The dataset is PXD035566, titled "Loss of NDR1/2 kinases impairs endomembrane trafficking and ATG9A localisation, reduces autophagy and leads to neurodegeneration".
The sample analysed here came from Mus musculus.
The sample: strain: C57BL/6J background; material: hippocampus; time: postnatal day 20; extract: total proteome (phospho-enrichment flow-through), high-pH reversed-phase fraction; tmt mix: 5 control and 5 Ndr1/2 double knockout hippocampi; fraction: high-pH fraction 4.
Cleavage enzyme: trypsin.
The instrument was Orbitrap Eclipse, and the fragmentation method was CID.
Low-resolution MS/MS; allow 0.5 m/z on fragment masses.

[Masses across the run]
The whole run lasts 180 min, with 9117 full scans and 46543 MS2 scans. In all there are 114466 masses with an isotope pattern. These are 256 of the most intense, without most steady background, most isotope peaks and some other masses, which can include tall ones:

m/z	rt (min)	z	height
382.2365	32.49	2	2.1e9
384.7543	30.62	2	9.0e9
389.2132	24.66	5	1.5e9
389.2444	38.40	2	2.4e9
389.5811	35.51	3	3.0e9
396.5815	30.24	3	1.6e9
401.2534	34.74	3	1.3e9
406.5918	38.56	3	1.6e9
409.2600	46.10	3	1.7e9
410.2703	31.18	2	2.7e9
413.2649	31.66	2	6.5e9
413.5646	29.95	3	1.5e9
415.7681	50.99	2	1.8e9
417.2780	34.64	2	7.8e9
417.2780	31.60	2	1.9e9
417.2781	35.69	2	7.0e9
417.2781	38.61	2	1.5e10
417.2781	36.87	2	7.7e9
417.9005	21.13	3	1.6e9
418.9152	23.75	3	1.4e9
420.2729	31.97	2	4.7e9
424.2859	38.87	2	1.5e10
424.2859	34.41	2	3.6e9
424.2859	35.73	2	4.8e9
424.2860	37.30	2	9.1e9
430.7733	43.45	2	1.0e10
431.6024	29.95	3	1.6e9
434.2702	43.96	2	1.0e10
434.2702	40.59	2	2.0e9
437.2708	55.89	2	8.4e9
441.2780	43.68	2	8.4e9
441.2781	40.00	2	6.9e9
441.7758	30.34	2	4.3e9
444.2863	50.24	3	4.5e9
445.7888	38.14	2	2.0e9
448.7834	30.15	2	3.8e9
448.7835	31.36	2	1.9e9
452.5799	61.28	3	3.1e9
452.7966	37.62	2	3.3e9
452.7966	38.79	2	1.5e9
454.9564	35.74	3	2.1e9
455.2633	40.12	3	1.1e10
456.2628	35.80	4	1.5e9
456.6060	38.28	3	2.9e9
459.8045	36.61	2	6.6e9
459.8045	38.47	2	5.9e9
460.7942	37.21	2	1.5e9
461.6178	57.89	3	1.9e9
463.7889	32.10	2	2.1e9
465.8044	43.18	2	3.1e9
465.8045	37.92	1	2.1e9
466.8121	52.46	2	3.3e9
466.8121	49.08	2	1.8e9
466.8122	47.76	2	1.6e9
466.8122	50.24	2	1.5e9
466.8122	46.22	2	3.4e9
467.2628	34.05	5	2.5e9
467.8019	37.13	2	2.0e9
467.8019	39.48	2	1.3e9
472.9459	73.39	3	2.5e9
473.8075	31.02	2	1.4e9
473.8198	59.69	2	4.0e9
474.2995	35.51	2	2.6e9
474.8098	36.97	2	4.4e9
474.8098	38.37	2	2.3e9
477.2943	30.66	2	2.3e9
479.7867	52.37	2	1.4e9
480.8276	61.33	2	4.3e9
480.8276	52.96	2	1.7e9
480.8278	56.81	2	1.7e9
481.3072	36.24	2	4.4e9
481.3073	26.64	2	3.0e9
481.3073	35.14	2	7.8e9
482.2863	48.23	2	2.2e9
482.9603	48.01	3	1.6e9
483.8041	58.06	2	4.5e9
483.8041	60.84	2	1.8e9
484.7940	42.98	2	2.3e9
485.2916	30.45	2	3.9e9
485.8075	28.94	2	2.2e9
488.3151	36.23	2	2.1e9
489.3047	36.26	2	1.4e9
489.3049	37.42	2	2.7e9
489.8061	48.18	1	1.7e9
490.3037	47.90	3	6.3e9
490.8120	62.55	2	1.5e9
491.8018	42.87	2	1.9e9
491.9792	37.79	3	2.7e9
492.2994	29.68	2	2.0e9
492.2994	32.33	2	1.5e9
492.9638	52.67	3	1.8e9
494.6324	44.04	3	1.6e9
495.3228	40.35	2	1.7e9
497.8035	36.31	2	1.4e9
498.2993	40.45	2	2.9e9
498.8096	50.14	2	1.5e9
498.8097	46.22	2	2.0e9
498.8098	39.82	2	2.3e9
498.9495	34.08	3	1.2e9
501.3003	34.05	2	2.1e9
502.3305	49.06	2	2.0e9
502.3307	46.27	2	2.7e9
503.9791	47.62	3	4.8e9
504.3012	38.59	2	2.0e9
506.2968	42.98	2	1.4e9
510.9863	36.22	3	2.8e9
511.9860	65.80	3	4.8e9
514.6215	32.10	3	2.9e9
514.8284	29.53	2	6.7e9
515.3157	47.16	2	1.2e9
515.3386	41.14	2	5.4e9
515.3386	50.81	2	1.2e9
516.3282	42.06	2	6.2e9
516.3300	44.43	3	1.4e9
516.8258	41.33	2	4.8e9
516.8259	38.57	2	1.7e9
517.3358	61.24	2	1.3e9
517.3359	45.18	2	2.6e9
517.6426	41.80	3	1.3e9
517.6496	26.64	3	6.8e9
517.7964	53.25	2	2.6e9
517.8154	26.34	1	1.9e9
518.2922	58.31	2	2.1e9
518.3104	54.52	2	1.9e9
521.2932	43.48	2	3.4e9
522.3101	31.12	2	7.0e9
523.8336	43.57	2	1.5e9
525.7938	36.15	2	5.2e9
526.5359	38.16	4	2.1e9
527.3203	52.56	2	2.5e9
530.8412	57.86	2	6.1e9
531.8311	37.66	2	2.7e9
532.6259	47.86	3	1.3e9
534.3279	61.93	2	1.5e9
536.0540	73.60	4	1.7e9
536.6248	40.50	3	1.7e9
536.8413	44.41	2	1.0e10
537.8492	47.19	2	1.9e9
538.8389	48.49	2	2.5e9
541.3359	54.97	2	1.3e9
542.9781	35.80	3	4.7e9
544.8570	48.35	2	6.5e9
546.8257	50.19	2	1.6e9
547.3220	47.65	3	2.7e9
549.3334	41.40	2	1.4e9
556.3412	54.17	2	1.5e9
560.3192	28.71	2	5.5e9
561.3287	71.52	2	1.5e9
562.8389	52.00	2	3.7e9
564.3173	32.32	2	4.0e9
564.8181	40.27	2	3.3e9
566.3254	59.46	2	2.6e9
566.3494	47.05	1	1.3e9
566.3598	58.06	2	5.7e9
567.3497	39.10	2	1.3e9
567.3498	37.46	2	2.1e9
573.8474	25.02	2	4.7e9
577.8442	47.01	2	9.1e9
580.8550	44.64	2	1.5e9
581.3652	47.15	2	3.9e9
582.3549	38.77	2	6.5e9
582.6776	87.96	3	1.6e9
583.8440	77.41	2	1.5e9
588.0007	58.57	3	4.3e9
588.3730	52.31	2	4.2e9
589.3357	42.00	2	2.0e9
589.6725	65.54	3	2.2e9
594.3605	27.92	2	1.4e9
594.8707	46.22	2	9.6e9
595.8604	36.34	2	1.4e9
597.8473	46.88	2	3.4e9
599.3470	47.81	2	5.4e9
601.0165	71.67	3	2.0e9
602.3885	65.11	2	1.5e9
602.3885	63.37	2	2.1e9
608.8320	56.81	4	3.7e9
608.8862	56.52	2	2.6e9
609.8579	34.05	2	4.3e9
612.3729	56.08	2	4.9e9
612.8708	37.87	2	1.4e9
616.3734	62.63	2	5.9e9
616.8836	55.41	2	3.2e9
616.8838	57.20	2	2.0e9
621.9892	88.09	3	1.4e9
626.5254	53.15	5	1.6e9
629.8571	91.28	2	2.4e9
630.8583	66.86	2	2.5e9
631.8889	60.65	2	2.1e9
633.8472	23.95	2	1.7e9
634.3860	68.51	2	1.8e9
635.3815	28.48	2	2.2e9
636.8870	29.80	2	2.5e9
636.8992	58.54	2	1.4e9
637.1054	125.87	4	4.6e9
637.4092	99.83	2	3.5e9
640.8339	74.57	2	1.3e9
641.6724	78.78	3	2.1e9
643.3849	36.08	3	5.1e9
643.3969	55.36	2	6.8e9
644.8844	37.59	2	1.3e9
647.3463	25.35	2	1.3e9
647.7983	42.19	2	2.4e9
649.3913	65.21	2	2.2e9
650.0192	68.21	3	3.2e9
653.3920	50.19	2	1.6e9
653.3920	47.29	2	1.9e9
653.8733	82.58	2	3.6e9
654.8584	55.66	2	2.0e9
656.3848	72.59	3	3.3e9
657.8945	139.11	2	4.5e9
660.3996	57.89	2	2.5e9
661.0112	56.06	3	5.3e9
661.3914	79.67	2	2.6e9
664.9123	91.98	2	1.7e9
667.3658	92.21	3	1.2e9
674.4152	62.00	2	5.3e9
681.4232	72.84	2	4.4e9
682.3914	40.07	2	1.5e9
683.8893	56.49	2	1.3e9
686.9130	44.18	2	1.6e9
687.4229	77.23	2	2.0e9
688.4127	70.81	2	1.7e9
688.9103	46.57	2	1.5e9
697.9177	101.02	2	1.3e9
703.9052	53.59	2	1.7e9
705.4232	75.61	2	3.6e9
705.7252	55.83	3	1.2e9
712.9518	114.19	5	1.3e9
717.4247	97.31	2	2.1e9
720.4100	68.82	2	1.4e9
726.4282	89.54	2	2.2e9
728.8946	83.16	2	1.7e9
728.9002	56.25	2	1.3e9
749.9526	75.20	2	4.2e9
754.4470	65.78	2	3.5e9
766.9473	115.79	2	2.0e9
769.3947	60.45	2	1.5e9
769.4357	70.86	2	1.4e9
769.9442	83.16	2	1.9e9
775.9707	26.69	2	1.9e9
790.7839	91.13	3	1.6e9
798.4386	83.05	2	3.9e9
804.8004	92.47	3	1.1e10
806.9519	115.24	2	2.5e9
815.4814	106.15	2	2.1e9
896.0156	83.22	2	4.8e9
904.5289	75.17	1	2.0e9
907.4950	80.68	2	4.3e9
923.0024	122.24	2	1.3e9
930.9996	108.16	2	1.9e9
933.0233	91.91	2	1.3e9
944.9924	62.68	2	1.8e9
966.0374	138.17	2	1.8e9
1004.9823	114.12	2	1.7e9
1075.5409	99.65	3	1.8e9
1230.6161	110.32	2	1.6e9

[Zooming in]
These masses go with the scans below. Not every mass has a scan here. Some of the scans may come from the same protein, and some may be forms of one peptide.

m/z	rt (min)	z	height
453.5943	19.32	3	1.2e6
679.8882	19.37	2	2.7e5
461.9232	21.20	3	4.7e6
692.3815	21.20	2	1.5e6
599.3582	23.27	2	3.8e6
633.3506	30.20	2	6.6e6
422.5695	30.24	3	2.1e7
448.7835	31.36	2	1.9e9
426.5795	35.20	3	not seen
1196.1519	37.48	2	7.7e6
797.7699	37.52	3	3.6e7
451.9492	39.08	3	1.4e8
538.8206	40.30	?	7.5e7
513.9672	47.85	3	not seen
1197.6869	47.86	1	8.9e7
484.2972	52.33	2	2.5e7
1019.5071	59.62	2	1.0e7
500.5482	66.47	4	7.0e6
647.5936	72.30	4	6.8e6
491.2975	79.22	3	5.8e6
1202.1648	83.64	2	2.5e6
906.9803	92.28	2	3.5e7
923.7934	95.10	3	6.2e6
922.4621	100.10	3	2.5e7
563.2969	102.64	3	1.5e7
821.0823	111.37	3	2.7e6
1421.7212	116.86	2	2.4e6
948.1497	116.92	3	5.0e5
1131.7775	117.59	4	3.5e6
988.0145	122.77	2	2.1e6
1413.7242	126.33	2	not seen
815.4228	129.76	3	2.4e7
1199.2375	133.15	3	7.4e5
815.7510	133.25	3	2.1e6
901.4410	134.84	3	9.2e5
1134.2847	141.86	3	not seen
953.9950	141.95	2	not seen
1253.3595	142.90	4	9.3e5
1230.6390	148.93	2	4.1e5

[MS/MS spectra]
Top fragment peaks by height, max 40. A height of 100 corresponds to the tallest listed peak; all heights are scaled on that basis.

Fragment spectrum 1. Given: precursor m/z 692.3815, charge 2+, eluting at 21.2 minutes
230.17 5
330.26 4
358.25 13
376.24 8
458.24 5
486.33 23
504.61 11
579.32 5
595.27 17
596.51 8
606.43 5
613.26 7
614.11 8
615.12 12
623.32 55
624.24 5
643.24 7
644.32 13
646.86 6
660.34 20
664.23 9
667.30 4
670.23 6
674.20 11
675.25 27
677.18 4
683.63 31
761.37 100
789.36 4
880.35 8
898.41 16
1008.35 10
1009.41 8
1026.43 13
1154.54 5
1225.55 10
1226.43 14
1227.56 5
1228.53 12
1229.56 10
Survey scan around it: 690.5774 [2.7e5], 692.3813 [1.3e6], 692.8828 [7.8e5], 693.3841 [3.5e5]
Peptide matches:
- [TMT6plex]-QQHPC[Carbamidomethyl]QK[TMT6plex] 0.99
Assigned peaks: 761.37: y4, 623.32: b3, 683.63: p-H2O²⁺, 486.33: b2, 595.27: a3, 898.41: y5, 358.25: b1, 1026.43: y6, 1008.35: b6, 664.23: y3, 880.35: b5, 376.24: y1, 458.24: a2, 624.24: b3 13C, 606.43: b3-NH3, 330.26: a1

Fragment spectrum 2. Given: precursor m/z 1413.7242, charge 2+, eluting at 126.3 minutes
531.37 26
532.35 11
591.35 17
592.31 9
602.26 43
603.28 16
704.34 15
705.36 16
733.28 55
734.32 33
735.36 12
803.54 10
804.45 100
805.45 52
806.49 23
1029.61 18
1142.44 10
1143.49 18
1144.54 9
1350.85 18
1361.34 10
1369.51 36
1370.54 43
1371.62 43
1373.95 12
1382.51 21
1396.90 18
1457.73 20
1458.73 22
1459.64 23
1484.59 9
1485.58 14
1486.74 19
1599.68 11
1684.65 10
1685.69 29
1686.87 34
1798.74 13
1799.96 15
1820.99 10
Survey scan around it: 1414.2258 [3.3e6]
Peptide matches:
- [TMT6plex]-ATEAMAPQLSLDNC[Carbamidomethyl]YEVLSAGK[TMT6plex] 0.99
Assigned peaks: 804.45: b6, 733.28: b5, 805.45: b6 13C, 602.26: b4, 1369.51: y10, 734.32: b5 13C, 531.37: b3, 1458.73: b12 13C, 1457.73: b12, 1029.61: b8, 591.35: y4, 603.28: b4 13C, 705.36: a5, 704.34: y5, 532.35: b3 13C, 1684.65: y13, 1142.44: b9, 803.54: y6, 592.31: y4 13C, 1484.59: y11

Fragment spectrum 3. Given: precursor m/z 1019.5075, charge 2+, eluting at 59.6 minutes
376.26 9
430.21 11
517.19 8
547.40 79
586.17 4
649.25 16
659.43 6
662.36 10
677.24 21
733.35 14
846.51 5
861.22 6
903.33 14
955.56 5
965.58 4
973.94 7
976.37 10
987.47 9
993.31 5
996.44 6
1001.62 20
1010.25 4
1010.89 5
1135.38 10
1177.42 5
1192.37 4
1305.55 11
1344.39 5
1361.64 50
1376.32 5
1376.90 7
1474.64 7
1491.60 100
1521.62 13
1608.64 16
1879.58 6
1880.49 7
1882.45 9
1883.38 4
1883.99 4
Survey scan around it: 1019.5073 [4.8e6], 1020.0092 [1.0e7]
Peptide matches:
- [TMT6plex]-SISC[Carbamidomethyl]PSC[Carbamidomethyl]NGLADGNK[TMT6plex] 0.99
Assigned peaks: 1491.60: b12, 547.40: y3, 1361.64: y11, 677.24: b4, 1608.64: y13, 649.25: a4, 733.35: y5, 903.33: y7, 1521.62: y12, 430.21: b2, 1305.55: b10, 662.36: y4, 1135.38: b8, 376.26: y1, 517.19: b3, 1474.64: b12-NH3, 659.43: b4-H2O, 846.51: y6, 1177.42: y9, 993.31: a7, 1192.37: b9

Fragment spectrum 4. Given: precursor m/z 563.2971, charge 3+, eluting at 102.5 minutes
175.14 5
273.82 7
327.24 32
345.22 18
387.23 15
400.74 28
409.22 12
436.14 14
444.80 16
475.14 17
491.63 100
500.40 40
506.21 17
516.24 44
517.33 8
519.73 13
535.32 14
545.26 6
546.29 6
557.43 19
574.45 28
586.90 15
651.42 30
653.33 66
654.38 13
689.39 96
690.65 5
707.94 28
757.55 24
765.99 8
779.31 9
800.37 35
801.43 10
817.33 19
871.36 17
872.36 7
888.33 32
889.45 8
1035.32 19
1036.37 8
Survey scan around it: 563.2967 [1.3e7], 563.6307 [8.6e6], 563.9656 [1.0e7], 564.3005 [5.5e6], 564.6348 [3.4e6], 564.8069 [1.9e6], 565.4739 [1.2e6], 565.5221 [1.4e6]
Peptide matches:
- [TMT6plex]-MNVDQAFHELVR 0.99
Assigned peaks: 689.39: b4, 653.33: y5, 516.24: y4, 500.40: y8²⁺, 800.37: y6, 888.33: b6, 327.24: y5²⁺, 651.42: b9²⁺, 400.74: y6²⁺, 707.94: b10²⁺, 757.55: b11²⁺, 817.33: b5, 1035.32: b7, 345.22: b4²⁺, 475.14: b2, 871.36: y7, 444.80: b6²⁺, 586.90: b8²⁺, 387.23: y3, 654.38: y5 13C, 409.22: b5²⁺, 801.43: y6 13C, 889.45: b6 13C, 517.33: y4 13C, 1036.37: b7 13C, 872.36: y7 13C, 546.29: a3, 175.14: y1

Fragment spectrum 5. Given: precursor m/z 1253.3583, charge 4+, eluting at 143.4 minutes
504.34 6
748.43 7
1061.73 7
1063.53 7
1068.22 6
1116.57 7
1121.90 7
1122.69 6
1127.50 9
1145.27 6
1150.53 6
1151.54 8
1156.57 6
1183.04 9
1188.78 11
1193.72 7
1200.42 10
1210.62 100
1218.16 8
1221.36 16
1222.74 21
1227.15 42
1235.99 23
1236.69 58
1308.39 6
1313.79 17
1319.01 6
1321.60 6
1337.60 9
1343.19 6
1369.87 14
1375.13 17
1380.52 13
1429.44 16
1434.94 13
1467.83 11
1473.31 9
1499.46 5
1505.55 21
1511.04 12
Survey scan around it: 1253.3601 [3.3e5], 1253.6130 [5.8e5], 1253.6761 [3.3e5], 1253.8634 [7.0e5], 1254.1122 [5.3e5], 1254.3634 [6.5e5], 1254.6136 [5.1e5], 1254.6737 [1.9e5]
Peptide matches: unassigned

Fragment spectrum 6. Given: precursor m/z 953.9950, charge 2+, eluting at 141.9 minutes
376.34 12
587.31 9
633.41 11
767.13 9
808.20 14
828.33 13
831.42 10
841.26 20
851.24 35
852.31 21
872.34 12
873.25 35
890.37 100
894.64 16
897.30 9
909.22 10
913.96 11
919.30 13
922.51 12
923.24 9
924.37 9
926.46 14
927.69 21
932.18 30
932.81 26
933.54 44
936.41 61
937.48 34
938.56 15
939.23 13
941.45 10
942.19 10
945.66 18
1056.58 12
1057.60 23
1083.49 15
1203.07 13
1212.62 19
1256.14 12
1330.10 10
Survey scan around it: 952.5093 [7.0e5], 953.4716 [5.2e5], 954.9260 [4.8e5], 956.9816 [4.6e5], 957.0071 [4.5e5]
Peptide matches:
- [TMT6plex]-NGWQLIDLAAEYER 0.90
Assigned peaks: 851.24: y7, 852.31: y7 13C, 828.33: b5, 1056.58: b7, 941.45: b6, 587.31: b3, 924.37: b6-NH3

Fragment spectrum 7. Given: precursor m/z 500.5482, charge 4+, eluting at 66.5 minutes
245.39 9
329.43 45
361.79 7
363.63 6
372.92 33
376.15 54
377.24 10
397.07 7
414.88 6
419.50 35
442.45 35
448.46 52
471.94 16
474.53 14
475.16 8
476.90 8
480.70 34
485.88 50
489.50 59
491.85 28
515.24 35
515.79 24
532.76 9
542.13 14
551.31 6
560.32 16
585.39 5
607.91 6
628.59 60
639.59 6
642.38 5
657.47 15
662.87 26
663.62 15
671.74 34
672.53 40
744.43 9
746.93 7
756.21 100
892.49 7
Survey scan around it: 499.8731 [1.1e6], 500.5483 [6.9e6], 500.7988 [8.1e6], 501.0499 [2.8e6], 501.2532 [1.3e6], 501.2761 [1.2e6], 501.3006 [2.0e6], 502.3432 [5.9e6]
Peptide matches:
- [TMT6plex]-ELLHAVHPESPALK[TMT6plex] 0.99
Assigned peaks: 756.21: b12²⁺, 628.59: b9²⁺, 489.50: y2, 376.15: y1, 448.46: b10³⁺, 485.88: y7²⁺, 329.43: y4²⁺, 419.50: b9³⁺, 515.24: b7²⁺, 480.70: b11³⁺, 671.74: b10²⁺, 372.92: y5²⁺, 662.87: b10-H2O²⁺, 560.32: y3, 657.47: y4, 377.24: y1 13C, 245.39: y2²⁺, 744.43: y5, 476.90: y7-H2O²⁺, 892.49: b6, 746.93: b12-H2O²⁺, 361.79: b4²⁺, 639.59: y10²⁺, 585.39: b3

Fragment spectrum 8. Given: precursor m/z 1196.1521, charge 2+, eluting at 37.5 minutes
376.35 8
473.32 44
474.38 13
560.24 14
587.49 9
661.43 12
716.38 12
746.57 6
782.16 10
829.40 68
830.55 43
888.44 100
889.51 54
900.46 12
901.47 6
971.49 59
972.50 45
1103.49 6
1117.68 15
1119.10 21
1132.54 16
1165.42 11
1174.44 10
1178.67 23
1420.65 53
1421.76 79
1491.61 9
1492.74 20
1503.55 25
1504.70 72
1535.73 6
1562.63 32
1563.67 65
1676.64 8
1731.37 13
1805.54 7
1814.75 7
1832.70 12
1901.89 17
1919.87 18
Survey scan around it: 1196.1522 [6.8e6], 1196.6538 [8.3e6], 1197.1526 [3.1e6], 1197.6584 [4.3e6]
Peptide matches:
- [TMT6plex]-K[TMT6plex]EGDGSATTDAAPATSPK[TMT6plex] 0.99
Assigned peaks: 888.44: b4, 829.40: y6, 971.49: y8, 889.51: b4 13C, 1420.65: b10, 972.50: y8 13C, 473.32: y2, 830.55: y6 13C, 1562.63: b12, 1503.55: y14, 1901.89: b16-NH3, 560.24: y3, 474.38: y2 13C, 900.46: y7, 716.38: b2, 661.43: y4, 782.16: b12²⁺, 1491.61: b11, 587.49: b1, 376.35: y1, 1814.75: b15-NH3, 1103.49: b7, 746.57: b11²⁺, 901.47: y7 13C

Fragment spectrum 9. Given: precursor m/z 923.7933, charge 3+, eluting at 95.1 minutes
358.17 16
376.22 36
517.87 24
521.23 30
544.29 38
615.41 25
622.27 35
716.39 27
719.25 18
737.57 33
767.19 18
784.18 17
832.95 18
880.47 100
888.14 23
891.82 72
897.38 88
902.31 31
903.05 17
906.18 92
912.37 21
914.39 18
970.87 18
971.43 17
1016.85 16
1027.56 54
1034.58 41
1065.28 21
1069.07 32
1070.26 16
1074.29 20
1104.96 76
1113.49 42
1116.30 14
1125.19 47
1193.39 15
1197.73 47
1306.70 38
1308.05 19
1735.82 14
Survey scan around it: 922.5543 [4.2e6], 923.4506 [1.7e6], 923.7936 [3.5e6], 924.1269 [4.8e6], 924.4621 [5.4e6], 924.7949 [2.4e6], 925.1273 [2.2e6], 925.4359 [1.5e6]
Peptide matches:
- [TMT6plex]-QYPW[Trp->Kynurenin]GTVQVENEAHC[Carbamidomethyl]DFVK[TMT6plex] 0.85
Assigned peaks: 897.38: y5, 1197.73: b18²⁺, 1125.19: y17²⁺, 1034.58: y6, 376.22: y1, 622.27: y3, 737.57: y4, 902.31: y13²⁺, 521.23: b2, 517.87: y6²⁺, 1065.28: b7 or b16-H2O²⁺, 1074.29: b16²⁺, 719.25: y4-H2O, 832.95: b12²⁺, 1016.85: b15²⁺, 358.17: b1, 1193.39: b8, 1116.30: y17-H2O²⁺ or y17-NH3²⁺, 1735.82: b13

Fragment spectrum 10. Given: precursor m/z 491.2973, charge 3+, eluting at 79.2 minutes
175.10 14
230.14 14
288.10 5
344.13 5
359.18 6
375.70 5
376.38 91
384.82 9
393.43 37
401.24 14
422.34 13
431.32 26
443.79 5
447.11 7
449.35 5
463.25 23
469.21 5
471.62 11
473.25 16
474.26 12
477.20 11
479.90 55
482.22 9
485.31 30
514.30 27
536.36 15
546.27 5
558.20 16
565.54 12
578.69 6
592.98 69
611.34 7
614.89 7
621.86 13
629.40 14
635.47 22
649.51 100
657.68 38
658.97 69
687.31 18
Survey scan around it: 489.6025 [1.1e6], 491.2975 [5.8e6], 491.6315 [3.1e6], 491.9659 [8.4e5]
Peptide matches:
- [TMT6plex]-LSGAERDLLLR 0.99
Assigned peaks: 649.51: b10²⁺, 592.98: b9²⁺, 479.90: b7²⁺, 393.43: y6²⁺, 485.31: p-H2O³⁺, 514.30: y4, 687.31: b5, 558.20: b4, 536.36: b8²⁺, 629.40: y5, 401.24: y3, 175.10: y1, 422.34: b6²⁺, 565.54: y10²⁺, 611.34: y5-H2O, 288.10: y2, 469.21: b3-H2O, 344.13: b5²⁺

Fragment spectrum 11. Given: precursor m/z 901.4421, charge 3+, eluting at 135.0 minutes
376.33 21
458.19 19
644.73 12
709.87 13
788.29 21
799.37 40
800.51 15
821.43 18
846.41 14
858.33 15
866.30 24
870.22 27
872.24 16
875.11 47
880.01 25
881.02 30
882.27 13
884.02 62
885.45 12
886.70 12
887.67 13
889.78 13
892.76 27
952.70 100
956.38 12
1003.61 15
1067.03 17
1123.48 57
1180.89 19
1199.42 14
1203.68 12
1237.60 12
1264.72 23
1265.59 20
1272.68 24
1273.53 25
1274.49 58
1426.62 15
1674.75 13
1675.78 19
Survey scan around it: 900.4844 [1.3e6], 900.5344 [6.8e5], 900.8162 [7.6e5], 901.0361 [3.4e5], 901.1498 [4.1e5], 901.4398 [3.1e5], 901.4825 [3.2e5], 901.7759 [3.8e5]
Peptide matches:
- [TMT6plex]-LDILDTAGQEEFGAMREQYMR 0.90
Assigned peaks: 952.70: y16²⁺, 1123.48: y19²⁺, 799.37: b5, 866.30: y14²⁺, 1264.72: b20²⁺, 1180.89: y20²⁺, 458.19: b2, 800.51: b5 13C, 1199.42: b19²⁺, 1674.75: y13, 644.73: y10²⁺

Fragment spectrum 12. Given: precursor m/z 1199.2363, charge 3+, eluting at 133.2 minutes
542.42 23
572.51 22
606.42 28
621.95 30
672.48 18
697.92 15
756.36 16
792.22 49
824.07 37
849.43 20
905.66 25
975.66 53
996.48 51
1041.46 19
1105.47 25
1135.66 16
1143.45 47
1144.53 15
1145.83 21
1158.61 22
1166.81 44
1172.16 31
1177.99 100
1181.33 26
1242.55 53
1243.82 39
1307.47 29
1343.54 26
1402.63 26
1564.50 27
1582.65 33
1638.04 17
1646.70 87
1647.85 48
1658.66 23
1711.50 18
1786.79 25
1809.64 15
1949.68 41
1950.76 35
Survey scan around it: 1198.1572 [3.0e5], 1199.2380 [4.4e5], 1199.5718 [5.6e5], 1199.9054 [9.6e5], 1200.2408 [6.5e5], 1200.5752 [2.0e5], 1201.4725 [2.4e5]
Peptide matches:
- [TMT6plex]-VQGYDGFFVTSVEQYPELSDSANNIHFM[Oxidation]R 0.99
Assigned peaks: 1177.99: y20²⁺, 1646.70: y14, 1242.55: b9, 975.66: b15²⁺, 996.48: b7, 792.22: b5, 1647.85: y14 13C, 1143.45: b8, 824.07: y14²⁺, 621.95: b9²⁺, 1307.47: y11, 1564.50: b26²⁺, 1343.54: b10, 1402.63: y24²⁺ or a11, 905.66: y15²⁺, 1105.47: y9, 1786.79: b14, 1658.66: b13, 849.43: b6, 672.48: b10²⁺, 1711.50: b28²⁺, 1638.04: b27²⁺, 1809.64: y15, 1144.53: b8 13C

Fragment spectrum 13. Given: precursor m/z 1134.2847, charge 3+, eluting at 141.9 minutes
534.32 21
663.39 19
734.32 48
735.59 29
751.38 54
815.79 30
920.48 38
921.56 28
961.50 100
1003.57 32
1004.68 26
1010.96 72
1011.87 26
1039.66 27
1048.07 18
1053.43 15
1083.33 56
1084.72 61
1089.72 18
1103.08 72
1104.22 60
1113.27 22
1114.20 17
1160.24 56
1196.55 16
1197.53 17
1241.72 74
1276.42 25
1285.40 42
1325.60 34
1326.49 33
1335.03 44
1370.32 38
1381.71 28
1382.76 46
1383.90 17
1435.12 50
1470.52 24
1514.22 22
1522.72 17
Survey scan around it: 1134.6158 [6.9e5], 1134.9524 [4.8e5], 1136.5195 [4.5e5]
Peptide matches:
- [TMT6plex]-EYRVILPVSVDEYQVGQLYSVAEASK[TMT6plex] 0.90
Assigned peaks: 961.50: b14²⁺, 1103.08: b17²⁺, 1010.96: b15²⁺, 751.38: b11²⁺, 734.32: y5, 920.48: y7, 1003.57: b6, 815.79: b12²⁺, 921.56: y7 13C, 1381.71: y11, 1004.68: b6 13C, 534.32: y3, 663.39: y4, 1196.55: y9

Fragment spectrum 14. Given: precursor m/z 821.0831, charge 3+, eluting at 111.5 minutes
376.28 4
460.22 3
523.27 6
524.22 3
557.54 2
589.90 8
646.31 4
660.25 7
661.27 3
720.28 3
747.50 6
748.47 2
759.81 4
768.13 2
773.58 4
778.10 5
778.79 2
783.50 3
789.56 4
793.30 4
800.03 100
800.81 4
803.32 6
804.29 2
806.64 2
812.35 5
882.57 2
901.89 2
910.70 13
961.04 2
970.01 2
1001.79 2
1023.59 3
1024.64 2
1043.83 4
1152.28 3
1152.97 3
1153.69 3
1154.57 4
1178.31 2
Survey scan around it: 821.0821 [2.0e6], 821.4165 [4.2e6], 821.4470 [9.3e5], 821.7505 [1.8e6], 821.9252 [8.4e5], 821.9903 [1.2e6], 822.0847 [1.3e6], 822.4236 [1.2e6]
Peptide matches:
- [TMT6plex]-TQ[Deamidated]PTDEEM[Oxidation]LFIYSHFK[TMT6plex] 0.80
- [TMT6plex]-TQ[Deamidated]P[Oxidation]TDEEMLFIYSHFK[TMT6plex] 0.15
The doubt is over which residue is modified.
Assigned peaks (top candidate): 910.70: y5, 589.90: b8²⁺, 523.27: y2, 747.50: y4, 376.28: y1, 773.58: b5, 646.31: b9²⁺, 1153.69: y7-NH3, 460.22: b2, 1023.59: y6, 524.22: y2 13C, 1024.64: y6 13C, 970.01: b14²⁺, 1001.79: y14²⁺, 748.47: y4 13C

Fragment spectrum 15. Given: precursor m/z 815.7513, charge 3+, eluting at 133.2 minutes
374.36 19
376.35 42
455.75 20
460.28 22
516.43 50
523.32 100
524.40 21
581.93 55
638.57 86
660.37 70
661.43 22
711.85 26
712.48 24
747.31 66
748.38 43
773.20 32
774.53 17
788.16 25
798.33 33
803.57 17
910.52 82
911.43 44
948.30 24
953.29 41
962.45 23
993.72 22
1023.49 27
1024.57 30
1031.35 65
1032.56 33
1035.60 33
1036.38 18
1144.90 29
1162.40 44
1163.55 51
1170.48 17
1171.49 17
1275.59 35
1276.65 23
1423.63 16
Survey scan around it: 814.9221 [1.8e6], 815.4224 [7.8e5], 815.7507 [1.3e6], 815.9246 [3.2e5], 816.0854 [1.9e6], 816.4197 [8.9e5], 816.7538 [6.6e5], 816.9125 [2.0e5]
Peptide matches:
- [TMT6plex]-TQ[Deamidated]PTDEEMLFIYSHFK[TMT6plex] 0.95
Assigned peaks: 523.32: y2, 638.57: b9²⁺, 910.52: y5, 660.37: y3, 747.31: y4, 1031.35: b7, 581.93: b8²⁺, 1162.40: b8, 911.43: y5 13C, 376.35: y1, 1275.59: b9, 1035.60: b15²⁺, 773.20: b5, 1023.49: y6, 711.85: b10²⁺, 962.45: b14²⁺, 1276.65: b9 13C, 460.28: b2, 661.43: y3 13C, 993.72: y14²⁺, 524.40: y2 13C, 455.75: y5²⁺, 374.36: y4²⁺, 1170.48: y7

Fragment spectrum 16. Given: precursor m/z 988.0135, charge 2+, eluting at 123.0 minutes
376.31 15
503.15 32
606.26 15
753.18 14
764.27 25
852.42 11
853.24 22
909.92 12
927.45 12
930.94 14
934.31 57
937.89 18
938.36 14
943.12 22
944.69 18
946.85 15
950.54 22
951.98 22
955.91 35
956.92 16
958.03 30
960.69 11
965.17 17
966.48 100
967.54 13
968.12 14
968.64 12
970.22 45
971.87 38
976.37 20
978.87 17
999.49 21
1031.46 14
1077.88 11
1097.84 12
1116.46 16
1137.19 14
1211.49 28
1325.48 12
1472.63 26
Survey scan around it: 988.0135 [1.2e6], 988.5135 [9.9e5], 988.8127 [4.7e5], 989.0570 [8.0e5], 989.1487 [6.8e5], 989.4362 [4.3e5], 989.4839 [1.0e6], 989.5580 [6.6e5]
Peptide matches:
- [TMT6plex]-SADFNPDFVFTEK[TMT6plex] 0.99
Assigned peaks: 503.15: b3, 1211.49: y8, 1472.63: y10, 764.27: b5, 999.49: y6, 976.37: b7, 978.87: p-H2O²⁺, 376.31: y1, 606.26: y3, 1325.48: y9, 852.42: y5

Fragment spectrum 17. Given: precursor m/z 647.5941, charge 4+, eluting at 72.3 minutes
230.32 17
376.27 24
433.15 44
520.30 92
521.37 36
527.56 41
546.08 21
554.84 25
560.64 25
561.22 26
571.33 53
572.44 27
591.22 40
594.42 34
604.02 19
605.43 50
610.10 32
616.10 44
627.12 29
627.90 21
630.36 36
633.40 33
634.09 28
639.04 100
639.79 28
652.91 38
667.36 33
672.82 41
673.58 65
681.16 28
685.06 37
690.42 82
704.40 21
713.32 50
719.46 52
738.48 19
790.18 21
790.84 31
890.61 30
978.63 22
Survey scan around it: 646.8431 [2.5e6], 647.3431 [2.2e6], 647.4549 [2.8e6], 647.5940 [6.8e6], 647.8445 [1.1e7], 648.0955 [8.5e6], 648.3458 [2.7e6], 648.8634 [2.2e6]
Peptide matches:
- [TMT6plex]-IVETHNEEYPHTFQISGK[TMT6plex] 0.99
Assigned peaks: 520.30: y3, 571.33: b3, 433.15: y2, 672.82: b9²⁺, 591.22: b8²⁺, 521.37: y3 13C, 633.40: y4, 560.64: b12³⁺, 376.27: y1, 790.18: b11²⁺

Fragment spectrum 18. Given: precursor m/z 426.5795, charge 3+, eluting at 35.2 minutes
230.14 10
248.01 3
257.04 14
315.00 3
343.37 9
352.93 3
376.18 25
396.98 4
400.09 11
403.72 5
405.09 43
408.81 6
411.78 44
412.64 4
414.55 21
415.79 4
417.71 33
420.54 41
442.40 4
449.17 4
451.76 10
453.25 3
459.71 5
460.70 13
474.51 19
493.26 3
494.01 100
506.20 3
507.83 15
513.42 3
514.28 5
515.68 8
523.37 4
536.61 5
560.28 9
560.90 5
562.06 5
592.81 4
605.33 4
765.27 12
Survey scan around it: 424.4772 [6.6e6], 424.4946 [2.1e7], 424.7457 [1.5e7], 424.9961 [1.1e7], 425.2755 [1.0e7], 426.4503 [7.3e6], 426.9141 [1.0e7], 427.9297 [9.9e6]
Peptide matches:
- [TMT6plex]-LYSGDHK[TMT6plex] 0.99
Assigned peaks: 420.54: p-H2O³⁺, 376.18: y1, 257.04: y2²⁺, 765.27: b5, 451.76: b6²⁺, 343.37: y4²⁺ or b1, 513.42: y2, 506.20: b2

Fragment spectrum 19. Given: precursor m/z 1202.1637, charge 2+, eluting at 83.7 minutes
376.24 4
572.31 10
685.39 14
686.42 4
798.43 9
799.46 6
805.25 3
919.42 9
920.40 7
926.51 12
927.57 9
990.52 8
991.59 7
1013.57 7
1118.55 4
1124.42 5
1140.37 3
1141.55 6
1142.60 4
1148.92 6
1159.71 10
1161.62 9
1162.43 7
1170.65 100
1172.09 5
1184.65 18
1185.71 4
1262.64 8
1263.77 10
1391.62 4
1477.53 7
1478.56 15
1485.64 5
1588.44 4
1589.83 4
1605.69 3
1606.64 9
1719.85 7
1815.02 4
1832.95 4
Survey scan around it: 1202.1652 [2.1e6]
Peptide matches:
- [TMT6plex]-AAAELLQSQGSQAGGSQTLK[TMT6plex] 0.99
Assigned peaks: 1170.65: a10, 685.39: b5, 926.51: b7, 572.31: b4, 919.42: y7, 798.43: b6, 990.52: y8, 1262.64: y11, 1013.57: b8, 1141.55: b9, 686.42: b5 13C, 1118.55: y9, 1815.02: y16-NH3, 1142.60: b9 13C, 376.24: y1, 1605.69: y14

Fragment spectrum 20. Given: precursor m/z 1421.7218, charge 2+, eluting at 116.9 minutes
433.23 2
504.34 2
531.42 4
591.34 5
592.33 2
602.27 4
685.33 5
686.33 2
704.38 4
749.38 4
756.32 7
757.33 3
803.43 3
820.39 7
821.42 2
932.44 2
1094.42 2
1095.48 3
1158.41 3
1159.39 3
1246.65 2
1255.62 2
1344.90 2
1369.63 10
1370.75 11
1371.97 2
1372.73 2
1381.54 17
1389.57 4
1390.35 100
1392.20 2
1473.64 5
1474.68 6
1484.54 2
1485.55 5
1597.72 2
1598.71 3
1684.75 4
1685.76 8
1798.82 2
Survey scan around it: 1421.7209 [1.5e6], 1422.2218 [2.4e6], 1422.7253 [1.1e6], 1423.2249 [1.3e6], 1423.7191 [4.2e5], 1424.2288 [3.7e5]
Compared with scan 2, this peptide measures about 16.00 Da heavier. Shared peaks include scan 2's b3, b4, y4, y5, y6, y10, y11 and y13. Shifted by that mass: that scan's b5 to 749.38, b6 to 820.39, b9 to 1158.41, b12 to 1473.64.
Peptide matches:
- [TMT6plex]-ATEAM[Oxidation]APQLSLDNC[Carbamidomethyl]YEVLSAGK[TMT6plex] 0.99
Assigned peaks: 1370.75: y10 13C, 1369.63: y10, 820.39: b6, 1473.64: b12, 591.34: y4, 602.27: b4, 531.42: b3, 749.38: b5, 1684.75: y13, 704.38: y5, 1158.41: b9, 803.43: y6, 1095.48: y8, 1159.39: b9 13C, 1598.71: y12 13C, 821.42: b6 13C, 1597.72: y12, 1484.54: y11, 504.34: y3, 1255.62: y9, 433.23: y2, 932.44: y7, 592.33: y4 13C

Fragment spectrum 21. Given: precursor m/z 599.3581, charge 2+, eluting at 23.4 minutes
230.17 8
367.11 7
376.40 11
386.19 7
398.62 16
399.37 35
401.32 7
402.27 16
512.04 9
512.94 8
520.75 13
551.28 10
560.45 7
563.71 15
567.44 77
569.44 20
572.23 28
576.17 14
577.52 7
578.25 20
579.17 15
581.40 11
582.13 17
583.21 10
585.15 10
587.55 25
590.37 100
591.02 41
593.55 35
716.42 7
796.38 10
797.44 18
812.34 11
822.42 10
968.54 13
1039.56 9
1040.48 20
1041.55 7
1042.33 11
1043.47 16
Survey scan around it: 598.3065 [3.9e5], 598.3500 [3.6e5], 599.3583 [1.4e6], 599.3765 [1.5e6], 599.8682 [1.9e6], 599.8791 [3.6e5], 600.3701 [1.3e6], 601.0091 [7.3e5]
Peptide matches:
- [TMT6plex]-HNANVGK[TMT6plex] 0.75
Assigned peaks: 590.37: p-H2O²⁺, 376.40: y1, 822.42: b6, 367.11: b1

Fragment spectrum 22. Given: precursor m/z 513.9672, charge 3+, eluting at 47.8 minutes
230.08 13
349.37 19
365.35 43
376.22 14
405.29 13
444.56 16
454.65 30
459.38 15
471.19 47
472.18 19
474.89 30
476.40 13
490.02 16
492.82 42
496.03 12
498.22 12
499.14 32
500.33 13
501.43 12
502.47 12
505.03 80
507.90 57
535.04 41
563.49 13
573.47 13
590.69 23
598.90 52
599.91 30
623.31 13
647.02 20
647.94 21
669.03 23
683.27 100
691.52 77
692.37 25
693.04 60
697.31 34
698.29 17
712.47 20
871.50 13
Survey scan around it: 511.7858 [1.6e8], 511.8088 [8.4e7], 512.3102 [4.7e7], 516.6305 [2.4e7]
Peptide matches:
- [TMT6plex]-ELTRLPEGAPAR via the M+1 peak 0.99
Assigned peaks: 683.27: b11²⁺, 507.90: p-H2O³⁺, 598.90: b9²⁺, 471.19: y5, 365.35: b4²⁺, 535.04: b7²⁺, 697.31: y7, 590.69: y11²⁺, 349.37: y7²⁺, 698.29: y7 13C, 563.49: b8²⁺, 573.47: b3

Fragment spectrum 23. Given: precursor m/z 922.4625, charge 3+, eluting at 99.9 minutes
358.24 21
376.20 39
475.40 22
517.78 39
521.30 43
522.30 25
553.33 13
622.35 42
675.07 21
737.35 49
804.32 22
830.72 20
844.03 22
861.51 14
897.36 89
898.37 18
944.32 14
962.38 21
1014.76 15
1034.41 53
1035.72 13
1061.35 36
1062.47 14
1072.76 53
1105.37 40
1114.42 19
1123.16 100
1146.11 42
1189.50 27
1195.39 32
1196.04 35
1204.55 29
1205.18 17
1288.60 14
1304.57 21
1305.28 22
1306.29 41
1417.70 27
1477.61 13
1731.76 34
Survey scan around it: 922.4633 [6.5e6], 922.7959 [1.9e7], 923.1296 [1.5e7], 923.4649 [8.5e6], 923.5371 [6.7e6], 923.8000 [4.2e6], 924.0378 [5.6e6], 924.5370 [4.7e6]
Against scan 9, the neutral mass is about 3.99 Da lighter. Recurring here: scan 9's b1, b2, y1, y3, y4, y5, y6 and y6²⁺. Moved by the same mass, divided by the ion's charge: that scan's b8 to 1189.50, b12²⁺ to 830.72, b13 to 1731.76, b15²⁺ to 1014.76, b16²⁺ to 1072.76.
Peptide matches:
- [TMT6plex]-QYPWGTVQVENEAHC[Carbamidomethyl]DFVK[TMT6plex] 0.99
Assigned peaks: 1123.16: y17²⁺, 897.36: y5, 1072.76: b16²⁺, 1034.41: y6, 737.35: y4, 521.30: b2, 622.35: y3, 1146.11: b17²⁺, 1105.37: y7, 376.20: y1, 517.78: y6²⁺, 1061.35: b7, 1196.04: b18²⁺, 1731.76: b13, 1204.55: y18²⁺, 1189.50: b8, 1417.70: b10, 804.32: b4, 844.03: y12-H2O²⁺, 475.40: y2, 675.07: y9²⁺, 962.38: b6, 358.24: b1, 830.72: b12²⁺, 1114.42: y17-NH3²⁺ or y17-H2O²⁺, 898.37: y5 13C, 1014.76: b15²⁺, 1062.47: b7 13C, 1288.60: b9, 861.51: b5, 553.33: y7²⁺, 1477.61: y10

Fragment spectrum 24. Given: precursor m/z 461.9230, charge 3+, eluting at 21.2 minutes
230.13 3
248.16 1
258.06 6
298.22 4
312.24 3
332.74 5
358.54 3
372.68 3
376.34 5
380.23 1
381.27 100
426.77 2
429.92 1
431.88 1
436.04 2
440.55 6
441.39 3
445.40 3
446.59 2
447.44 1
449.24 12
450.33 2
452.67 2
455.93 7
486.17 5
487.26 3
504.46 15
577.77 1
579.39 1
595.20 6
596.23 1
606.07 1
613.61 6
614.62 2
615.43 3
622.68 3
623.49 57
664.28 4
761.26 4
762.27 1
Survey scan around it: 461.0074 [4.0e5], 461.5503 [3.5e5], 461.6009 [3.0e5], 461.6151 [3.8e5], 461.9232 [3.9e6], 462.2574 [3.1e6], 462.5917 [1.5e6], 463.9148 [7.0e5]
Same neutral mass as scan 1, in a different charge state and at about the same time. The peaks in common include scan 1's b3, y1 and y3.
Peptide matches:
- [TMT6plex]-QQHPC[Carbamidomethyl]QK[TMT6plex] 0.99
Assigned peaks: 381.27: y4²⁺, 623.49: b3, 504.46: y2, 376.34: y1, 664.28: y3, 312.24: b3²⁺

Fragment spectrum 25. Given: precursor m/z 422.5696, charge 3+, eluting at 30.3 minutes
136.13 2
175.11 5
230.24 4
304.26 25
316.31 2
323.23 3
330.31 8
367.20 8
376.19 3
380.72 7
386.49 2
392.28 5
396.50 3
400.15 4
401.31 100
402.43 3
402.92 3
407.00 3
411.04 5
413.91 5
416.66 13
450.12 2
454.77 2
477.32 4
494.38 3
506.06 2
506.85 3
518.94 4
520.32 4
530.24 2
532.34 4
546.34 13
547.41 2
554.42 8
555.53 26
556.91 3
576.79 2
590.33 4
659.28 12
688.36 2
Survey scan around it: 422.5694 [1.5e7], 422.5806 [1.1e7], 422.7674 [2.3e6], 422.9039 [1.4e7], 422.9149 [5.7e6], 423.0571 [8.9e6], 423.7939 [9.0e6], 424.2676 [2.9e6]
Peptide matches:
- [TMT6plex]-HYELYRR 0.99
Assigned peaks: 304.26: y4²⁺, 546.34: b6²⁺, 416.66: p-H2O³⁺, 659.28: b3, 367.20: b1, 330.31: b3²⁺, 175.11: y1, 494.38: y3, 136.13: imm Y, 530.24: b2

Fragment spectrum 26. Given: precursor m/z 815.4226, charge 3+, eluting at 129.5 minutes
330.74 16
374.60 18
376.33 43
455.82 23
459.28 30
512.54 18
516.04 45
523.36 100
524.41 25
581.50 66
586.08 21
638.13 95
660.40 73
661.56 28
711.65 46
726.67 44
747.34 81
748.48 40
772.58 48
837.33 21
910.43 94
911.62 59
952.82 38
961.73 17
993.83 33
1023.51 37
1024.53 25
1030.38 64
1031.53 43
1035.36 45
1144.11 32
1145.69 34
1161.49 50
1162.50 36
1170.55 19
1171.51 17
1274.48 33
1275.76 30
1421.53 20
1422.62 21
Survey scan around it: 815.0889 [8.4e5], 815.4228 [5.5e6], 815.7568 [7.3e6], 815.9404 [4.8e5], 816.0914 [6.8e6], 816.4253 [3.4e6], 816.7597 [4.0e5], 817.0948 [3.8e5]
Relative to scan 15, this peptide measures about 0.99 Da lighter. The peaks in common include scan 15's y3, y4, y4²⁺, y5, y5²⁺, y6, y7 and y14²⁺.
Peptide matches:
- [TMT6plex]-TQPTDEEMLFIYSHFK[TMT6plex] 0.99
Assigned peaks: 523.36: y2, 638.13: b9²⁺, 910.43: y5, 747.34: y4, 660.40: y3, 581.50: b8²⁺, 1030.38: b7, 911.62: y5 13C, 1161.49: b8, 772.58: y10²⁺, 711.65: b10²⁺, 1035.36: b15²⁺, 1031.53: b7 13C, 376.33: y1, 748.48: y4 13C, 1023.51: y6, 1162.50: b8 13C, 993.83: y14²⁺, 1274.48: b9, 459.28: b2, 661.56: y3 13C, 1024.53: y6 13C, 524.41: y2 13C, 455.82: y5²⁺, 1422.62: b10 13C, 837.33: y11²⁺, 586.08: y7²⁺, 1421.53: b10, 1170.55: y7, 512.54: y6²⁺, 374.60: y4²⁺, 961.73: b14²⁺, 1171.51: y7 13C, 330.74: y3²⁺

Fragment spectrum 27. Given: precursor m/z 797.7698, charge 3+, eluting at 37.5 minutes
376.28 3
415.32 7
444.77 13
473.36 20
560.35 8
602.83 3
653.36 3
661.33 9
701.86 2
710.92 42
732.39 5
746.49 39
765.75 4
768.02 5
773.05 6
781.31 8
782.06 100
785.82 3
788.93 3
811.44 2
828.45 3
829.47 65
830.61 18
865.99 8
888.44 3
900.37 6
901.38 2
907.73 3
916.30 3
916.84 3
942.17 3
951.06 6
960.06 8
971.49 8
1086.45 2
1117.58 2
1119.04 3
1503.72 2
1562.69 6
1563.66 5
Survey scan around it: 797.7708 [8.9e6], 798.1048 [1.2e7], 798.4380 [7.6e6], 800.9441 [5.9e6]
The same neutral mass as scan 8, at another charge and at about the same time. The peaks in common include that scan's b12²⁺, y1, y3, y4, y6, y7, y8 and y14.
Peptide matches:
- [TMT6plex]-K[TMT6plex]EGDGSATTDAAPATSPK[TMT6plex] 0.99
Assigned peaks: 782.06: b12²⁺, 829.47: y6, 710.92: b10²⁺, 746.49: b11²⁺, 473.36: y2 or b5²⁺, 444.77: b4²⁺, 661.33: y4, 865.99: b14²⁺, 971.49: y8, 560.35: y3, 960.06: b16²⁺, 415.32: y6²⁺, 1562.69: b12, 951.06: b16-H2O²⁺, 773.05: b12-H2O²⁺, 900.37: y7, 732.39: y5, 1563.66: b12 13C, 602.83: b8²⁺, 653.36: b9²⁺, 916.30: b15²⁺, 376.28: y1, 888.44: b4, 901.38: y7 13C, 1503.72: y14, 811.44: y6-H2O, 1086.45: y9

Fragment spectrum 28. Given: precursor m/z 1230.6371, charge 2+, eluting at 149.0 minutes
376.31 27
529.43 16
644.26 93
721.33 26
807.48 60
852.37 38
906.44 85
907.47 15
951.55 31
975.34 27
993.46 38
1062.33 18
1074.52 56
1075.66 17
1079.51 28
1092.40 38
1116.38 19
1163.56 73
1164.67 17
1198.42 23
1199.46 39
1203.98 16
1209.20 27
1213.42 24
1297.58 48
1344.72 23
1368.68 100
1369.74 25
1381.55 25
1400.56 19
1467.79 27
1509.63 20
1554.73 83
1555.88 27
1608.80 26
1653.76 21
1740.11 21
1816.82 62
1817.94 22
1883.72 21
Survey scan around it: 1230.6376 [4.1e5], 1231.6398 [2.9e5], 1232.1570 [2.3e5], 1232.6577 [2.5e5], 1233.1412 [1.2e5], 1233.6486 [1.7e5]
Peptide matches:
- [TMT6plex]-VAEDYVSVAAFQVMTEDK[TMT6plex] 0.99
Assigned peaks: 1368.68: y10, 644.26: b4, 906.44: b6, 1554.73: y12, 1163.56: b9, 1816.82: y14, 807.48: b5, 1074.52: b8-H2O, 1297.58: y9, 1092.40: b8, 993.46: b7, 852.37: y5, 951.55: y6, 1079.51: y7, 1467.79: y11, 376.31: y1, 975.34: b7-H2O, 1555.88: y12 13C, 721.33: y4, 1608.80: b13, 1369.74: y10 13C, 1381.55: b11, 1817.94: y14 13C, 1653.76: y13, 1509.63: b12, 1075.66: b8-H2O 13C, 1164.67: b9 13C, 529.43: b3, 907.47: b6 13C

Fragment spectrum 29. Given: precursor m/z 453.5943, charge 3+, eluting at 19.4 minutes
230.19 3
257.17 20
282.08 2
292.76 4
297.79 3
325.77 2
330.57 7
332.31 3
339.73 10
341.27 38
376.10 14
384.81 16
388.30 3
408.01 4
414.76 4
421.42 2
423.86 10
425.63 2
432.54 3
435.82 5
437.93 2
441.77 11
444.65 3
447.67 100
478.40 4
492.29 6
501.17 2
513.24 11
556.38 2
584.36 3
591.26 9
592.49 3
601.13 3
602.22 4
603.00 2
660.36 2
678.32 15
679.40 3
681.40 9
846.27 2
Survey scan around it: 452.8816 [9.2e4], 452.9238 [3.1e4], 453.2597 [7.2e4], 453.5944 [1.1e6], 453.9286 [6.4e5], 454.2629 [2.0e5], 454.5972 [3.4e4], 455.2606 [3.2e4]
Peptide matches:
- [TMT6plex]-HSHSPAHK[TMT6plex] 0.99
Assigned peaks: 447.67: p-H2O³⁺, 341.27: y4²⁺, 257.17: y2²⁺ or y5³⁺, 384.81: y5²⁺, 678.32: b4, 513.24: y2, 423.86: b6²⁺, 339.73: b4²⁺, 681.40: y4, 591.26: b3, 492.29: b7²⁺, 292.76: y3²⁺, 679.40: b4 13C, 584.36: y3, 388.30: b5²⁺, 846.27: b6

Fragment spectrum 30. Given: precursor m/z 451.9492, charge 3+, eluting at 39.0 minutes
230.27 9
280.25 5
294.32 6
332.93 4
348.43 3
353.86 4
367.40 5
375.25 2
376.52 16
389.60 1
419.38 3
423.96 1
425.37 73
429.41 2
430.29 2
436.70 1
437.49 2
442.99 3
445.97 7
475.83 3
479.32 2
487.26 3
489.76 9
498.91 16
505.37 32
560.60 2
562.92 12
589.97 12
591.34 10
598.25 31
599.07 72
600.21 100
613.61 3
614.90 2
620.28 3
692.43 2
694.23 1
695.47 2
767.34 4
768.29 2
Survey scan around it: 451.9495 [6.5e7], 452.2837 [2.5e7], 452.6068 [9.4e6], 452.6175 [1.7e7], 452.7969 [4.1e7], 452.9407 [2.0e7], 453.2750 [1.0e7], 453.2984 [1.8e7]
Peptide matches: no confident match

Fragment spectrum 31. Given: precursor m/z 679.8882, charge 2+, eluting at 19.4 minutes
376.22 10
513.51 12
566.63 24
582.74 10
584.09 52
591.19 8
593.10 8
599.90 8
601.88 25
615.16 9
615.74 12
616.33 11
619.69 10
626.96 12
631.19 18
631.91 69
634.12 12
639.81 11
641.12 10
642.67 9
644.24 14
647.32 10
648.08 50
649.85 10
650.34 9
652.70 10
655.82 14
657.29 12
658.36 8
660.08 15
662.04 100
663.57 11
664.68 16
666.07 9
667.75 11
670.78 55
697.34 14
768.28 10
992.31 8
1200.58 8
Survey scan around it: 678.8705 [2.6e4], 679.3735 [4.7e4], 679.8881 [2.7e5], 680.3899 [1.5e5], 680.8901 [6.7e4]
Peptide matches:
- [TMT6plex]-HSHSPAHK[TMT6plex] 0.95
Assigned peaks: 670.78: p-H2O²⁺, 584.09: y3, 660.08: b4-H2O, 768.28: y5, 376.22: y1, 992.31: y7, 591.19: b3

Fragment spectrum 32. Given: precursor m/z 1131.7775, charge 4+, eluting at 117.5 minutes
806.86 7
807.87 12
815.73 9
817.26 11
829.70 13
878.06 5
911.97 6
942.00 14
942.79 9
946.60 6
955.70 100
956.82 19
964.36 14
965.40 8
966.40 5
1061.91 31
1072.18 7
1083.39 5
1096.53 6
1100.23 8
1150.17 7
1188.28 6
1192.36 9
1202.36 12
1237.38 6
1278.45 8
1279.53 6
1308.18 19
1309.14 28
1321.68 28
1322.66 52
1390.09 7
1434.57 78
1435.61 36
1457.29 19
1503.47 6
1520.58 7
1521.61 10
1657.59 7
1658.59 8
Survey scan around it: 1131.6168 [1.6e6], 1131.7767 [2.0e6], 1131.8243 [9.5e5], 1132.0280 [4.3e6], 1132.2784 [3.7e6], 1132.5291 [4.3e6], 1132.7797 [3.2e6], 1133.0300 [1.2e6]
Peptide matches:
- [TMT6plex]-EAEEEFWQNQHPQPYIFPDSPGGTSFERYEC[Carbamidomethyl]YK[TMT6plex] 0.90
Assigned peaks: 955.70: y14²⁺, 1434.57: y22²⁺, 1322.66: y30³⁺, 1061.91: y16²⁺, 1321.68: y20²⁺, 1308.18: b19²⁺, 1457.29: b23²⁺, 942.00: b13²⁺, 964.36: b6, 829.70: b11²⁺, 1202.36: b17²⁺, 817.26: b5, 965.40: b6 13C, 1658.59: b11 13C, 1278.45: b8, 1520.58: b10, 1072.18: b15²⁺, 1657.59: b11, 1503.47: b10-NH3, 911.97: y13²⁺, 1279.53: b8 13C, 878.06: b12²⁺

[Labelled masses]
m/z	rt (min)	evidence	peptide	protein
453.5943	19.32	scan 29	[TMT6plex]-HSHSPAHK[TMT6plex]	Tenm4
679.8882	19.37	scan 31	[TMT6plex]-HSHSPAHK[TMT6plex]	Tenm4
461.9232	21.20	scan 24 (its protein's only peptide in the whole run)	[TMT6plex]-QQHPC[Carbamidomethyl]QK[TMT6plex]	Zbtb47 (rests on one peptide)
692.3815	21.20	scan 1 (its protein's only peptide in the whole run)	[TMT6plex]-QQHPC[Carbamidomethyl]QK[TMT6plex]	Zbtb47 (rests on one peptide)
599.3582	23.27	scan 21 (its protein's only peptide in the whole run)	[TMT6plex]-HNANVGK[TMT6plex] (uncertain)	Ankrd13d, if the peptide is right (rests on one peptide)
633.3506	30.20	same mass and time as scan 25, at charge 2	[TMT6plex]-HYELYRR	Septin6 (or a close relative)
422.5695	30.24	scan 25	[TMT6plex]-HYELYRR	Septin6 (or a close relative)
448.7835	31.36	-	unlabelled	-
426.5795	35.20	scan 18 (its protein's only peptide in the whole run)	[TMT6plex]-LYSGDHK[TMT6plex]	Ubxn2b (rests on one peptide)
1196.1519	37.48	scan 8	[TMT6plex]-K[TMT6plex]EGDGSATTDAAPATSPK[TMT6plex]	Gap43
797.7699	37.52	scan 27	[TMT6plex]-K[TMT6plex]EGDGSATTDAAPATSPK[TMT6plex]	Gap43
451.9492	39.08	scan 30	unlabelled	-
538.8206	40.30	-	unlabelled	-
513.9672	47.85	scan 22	[TMT6plex]-ELTRLPEGAPAR via the M+1 peak	Kbtbd11
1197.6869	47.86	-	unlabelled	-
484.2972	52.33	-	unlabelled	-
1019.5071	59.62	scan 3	[TMT6plex]-SISC[Carbamidomethyl]PSC[Carbamidomethyl]NGLADGNK[TMT6plex]	Tenm4
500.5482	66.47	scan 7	[TMT6plex]-ELLHAVHPESPALK[TMT6plex]	Mtmr6
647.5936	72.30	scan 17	[TMT6plex]-IVETHNEEYPHTFQISGK[TMT6plex]	Fgd4
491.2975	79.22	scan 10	[TMT6plex]-LSGAERDLLLR	Kbtbd11
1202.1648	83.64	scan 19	[TMT6plex]-AAAELLQSQGSQAGGSQTLK[TMT6plex]	Septin6
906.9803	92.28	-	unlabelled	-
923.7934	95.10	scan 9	[TMT6plex]-QYPW[Trp->Kynurenin]GTVQVENEAHC[Carbamidomethyl]DFVK[TMT6plex]	Septin6
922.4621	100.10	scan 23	[TMT6plex]-QYPWGTVQVENEAHC[Carbamidomethyl]DFVK[TMT6plex]	Septin6
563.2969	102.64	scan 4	[TMT6plex]-MNVDQAFHELVR	Rras2
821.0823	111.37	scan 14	[TMT6plex]-TQ[Deamidated]PTDEEM[Oxidation]LFIYSHFK[TMT6plex] (site uncertain)	Dbi
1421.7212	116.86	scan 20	[TMT6plex]-ATEAM[Oxidation]APQLSLDNC[Carbamidomethyl]YEVLSAGK[TMT6plex]	Kbtbd11
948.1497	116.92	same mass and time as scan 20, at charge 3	[TMT6plex]-ATEAM[Oxidation]APQLSLDNC[Carbamidomethyl]YEVLSAGK[TMT6plex]	Kbtbd11
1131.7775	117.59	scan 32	[TMT6plex]-EAEEEFWQNQHPQPYIFPDSPGGTSFERYEC[Carbamidomethyl]YK[TMT6plex]	Ndufb9
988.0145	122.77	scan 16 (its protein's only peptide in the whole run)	[TMT6plex]-SADFNPDFVFTEK[TMT6plex]	Ddx27 (rests on one peptide)
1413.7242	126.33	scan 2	[TMT6plex]-ATEAMAPQLSLDNC[Carbamidomethyl]YEVLSAGK[TMT6plex]	Kbtbd11
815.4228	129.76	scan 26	[TMT6plex]-TQPTDEEMLFIYSHFK[TMT6plex]	Dbi
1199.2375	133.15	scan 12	[TMT6plex]-VQGYDGFFVTSVEQYPELSDSANNIHFM[Oxidation]R	Tenm4
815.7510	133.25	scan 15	[TMT6plex]-TQ[Deamidated]PTDEEMLFIYSHFK[TMT6plex]	Dbi
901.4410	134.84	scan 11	[TMT6plex]-LDILDTAGQEEFGAMREQYMR	Rras2 (or a close relative)
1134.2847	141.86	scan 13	[TMT6plex]-EYRVILPVSVDEYQVGQLYSVAEASK[TMT6plex]	Pitpna
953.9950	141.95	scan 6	[TMT6plex]-NGWQLIDLAAEYER	Mtmr6
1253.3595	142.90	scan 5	unlabelled	-
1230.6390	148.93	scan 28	[TMT6plex]-VAEDYVSVAAFQVMTEDK[TMT6plex]	Rab24

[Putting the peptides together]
- Scans 2, 10, 20 and 22: 3 peptides of Kelch repeat and BTB domain-containing protein 11 (Kbtbd11, Q8BNW9). These scans cover residues 229-250, 282-292 and 345-356 of its 633 residues.
- Scans 3, 12, 29 and 31: 3 peptides of Teneurin-4 (Tenm4, Q3UHK6). These scans cover residues 1216-1230, 1275-1282 and 2736-2764 of its 2771 residues.
- Scans 4 and 11: 2 peptides of Ras-related protein R-Ras2 (Rras2, P62071). These scans cover residues 64-84 and 162-173 of its 204 residues. 1 of the peptides could also come from a close relative.
- Scans 6 and 7: 2 peptides of Phosphatidylinositol-3,5-bisphosphate 3-phosphatase MTMR6 (Mtmr6, Q8VE11). These scans cover residues 123-136 and 548-561 of its 617 residues.
- Scans 9, 19, 23 and 25: 3 peptides of Septin-6 (Septin6, Q9R1T4). These scans cover residues 255-273, 294-300 and 401-420 of its 434 residues. 1 of the peptides could also come from a close relative.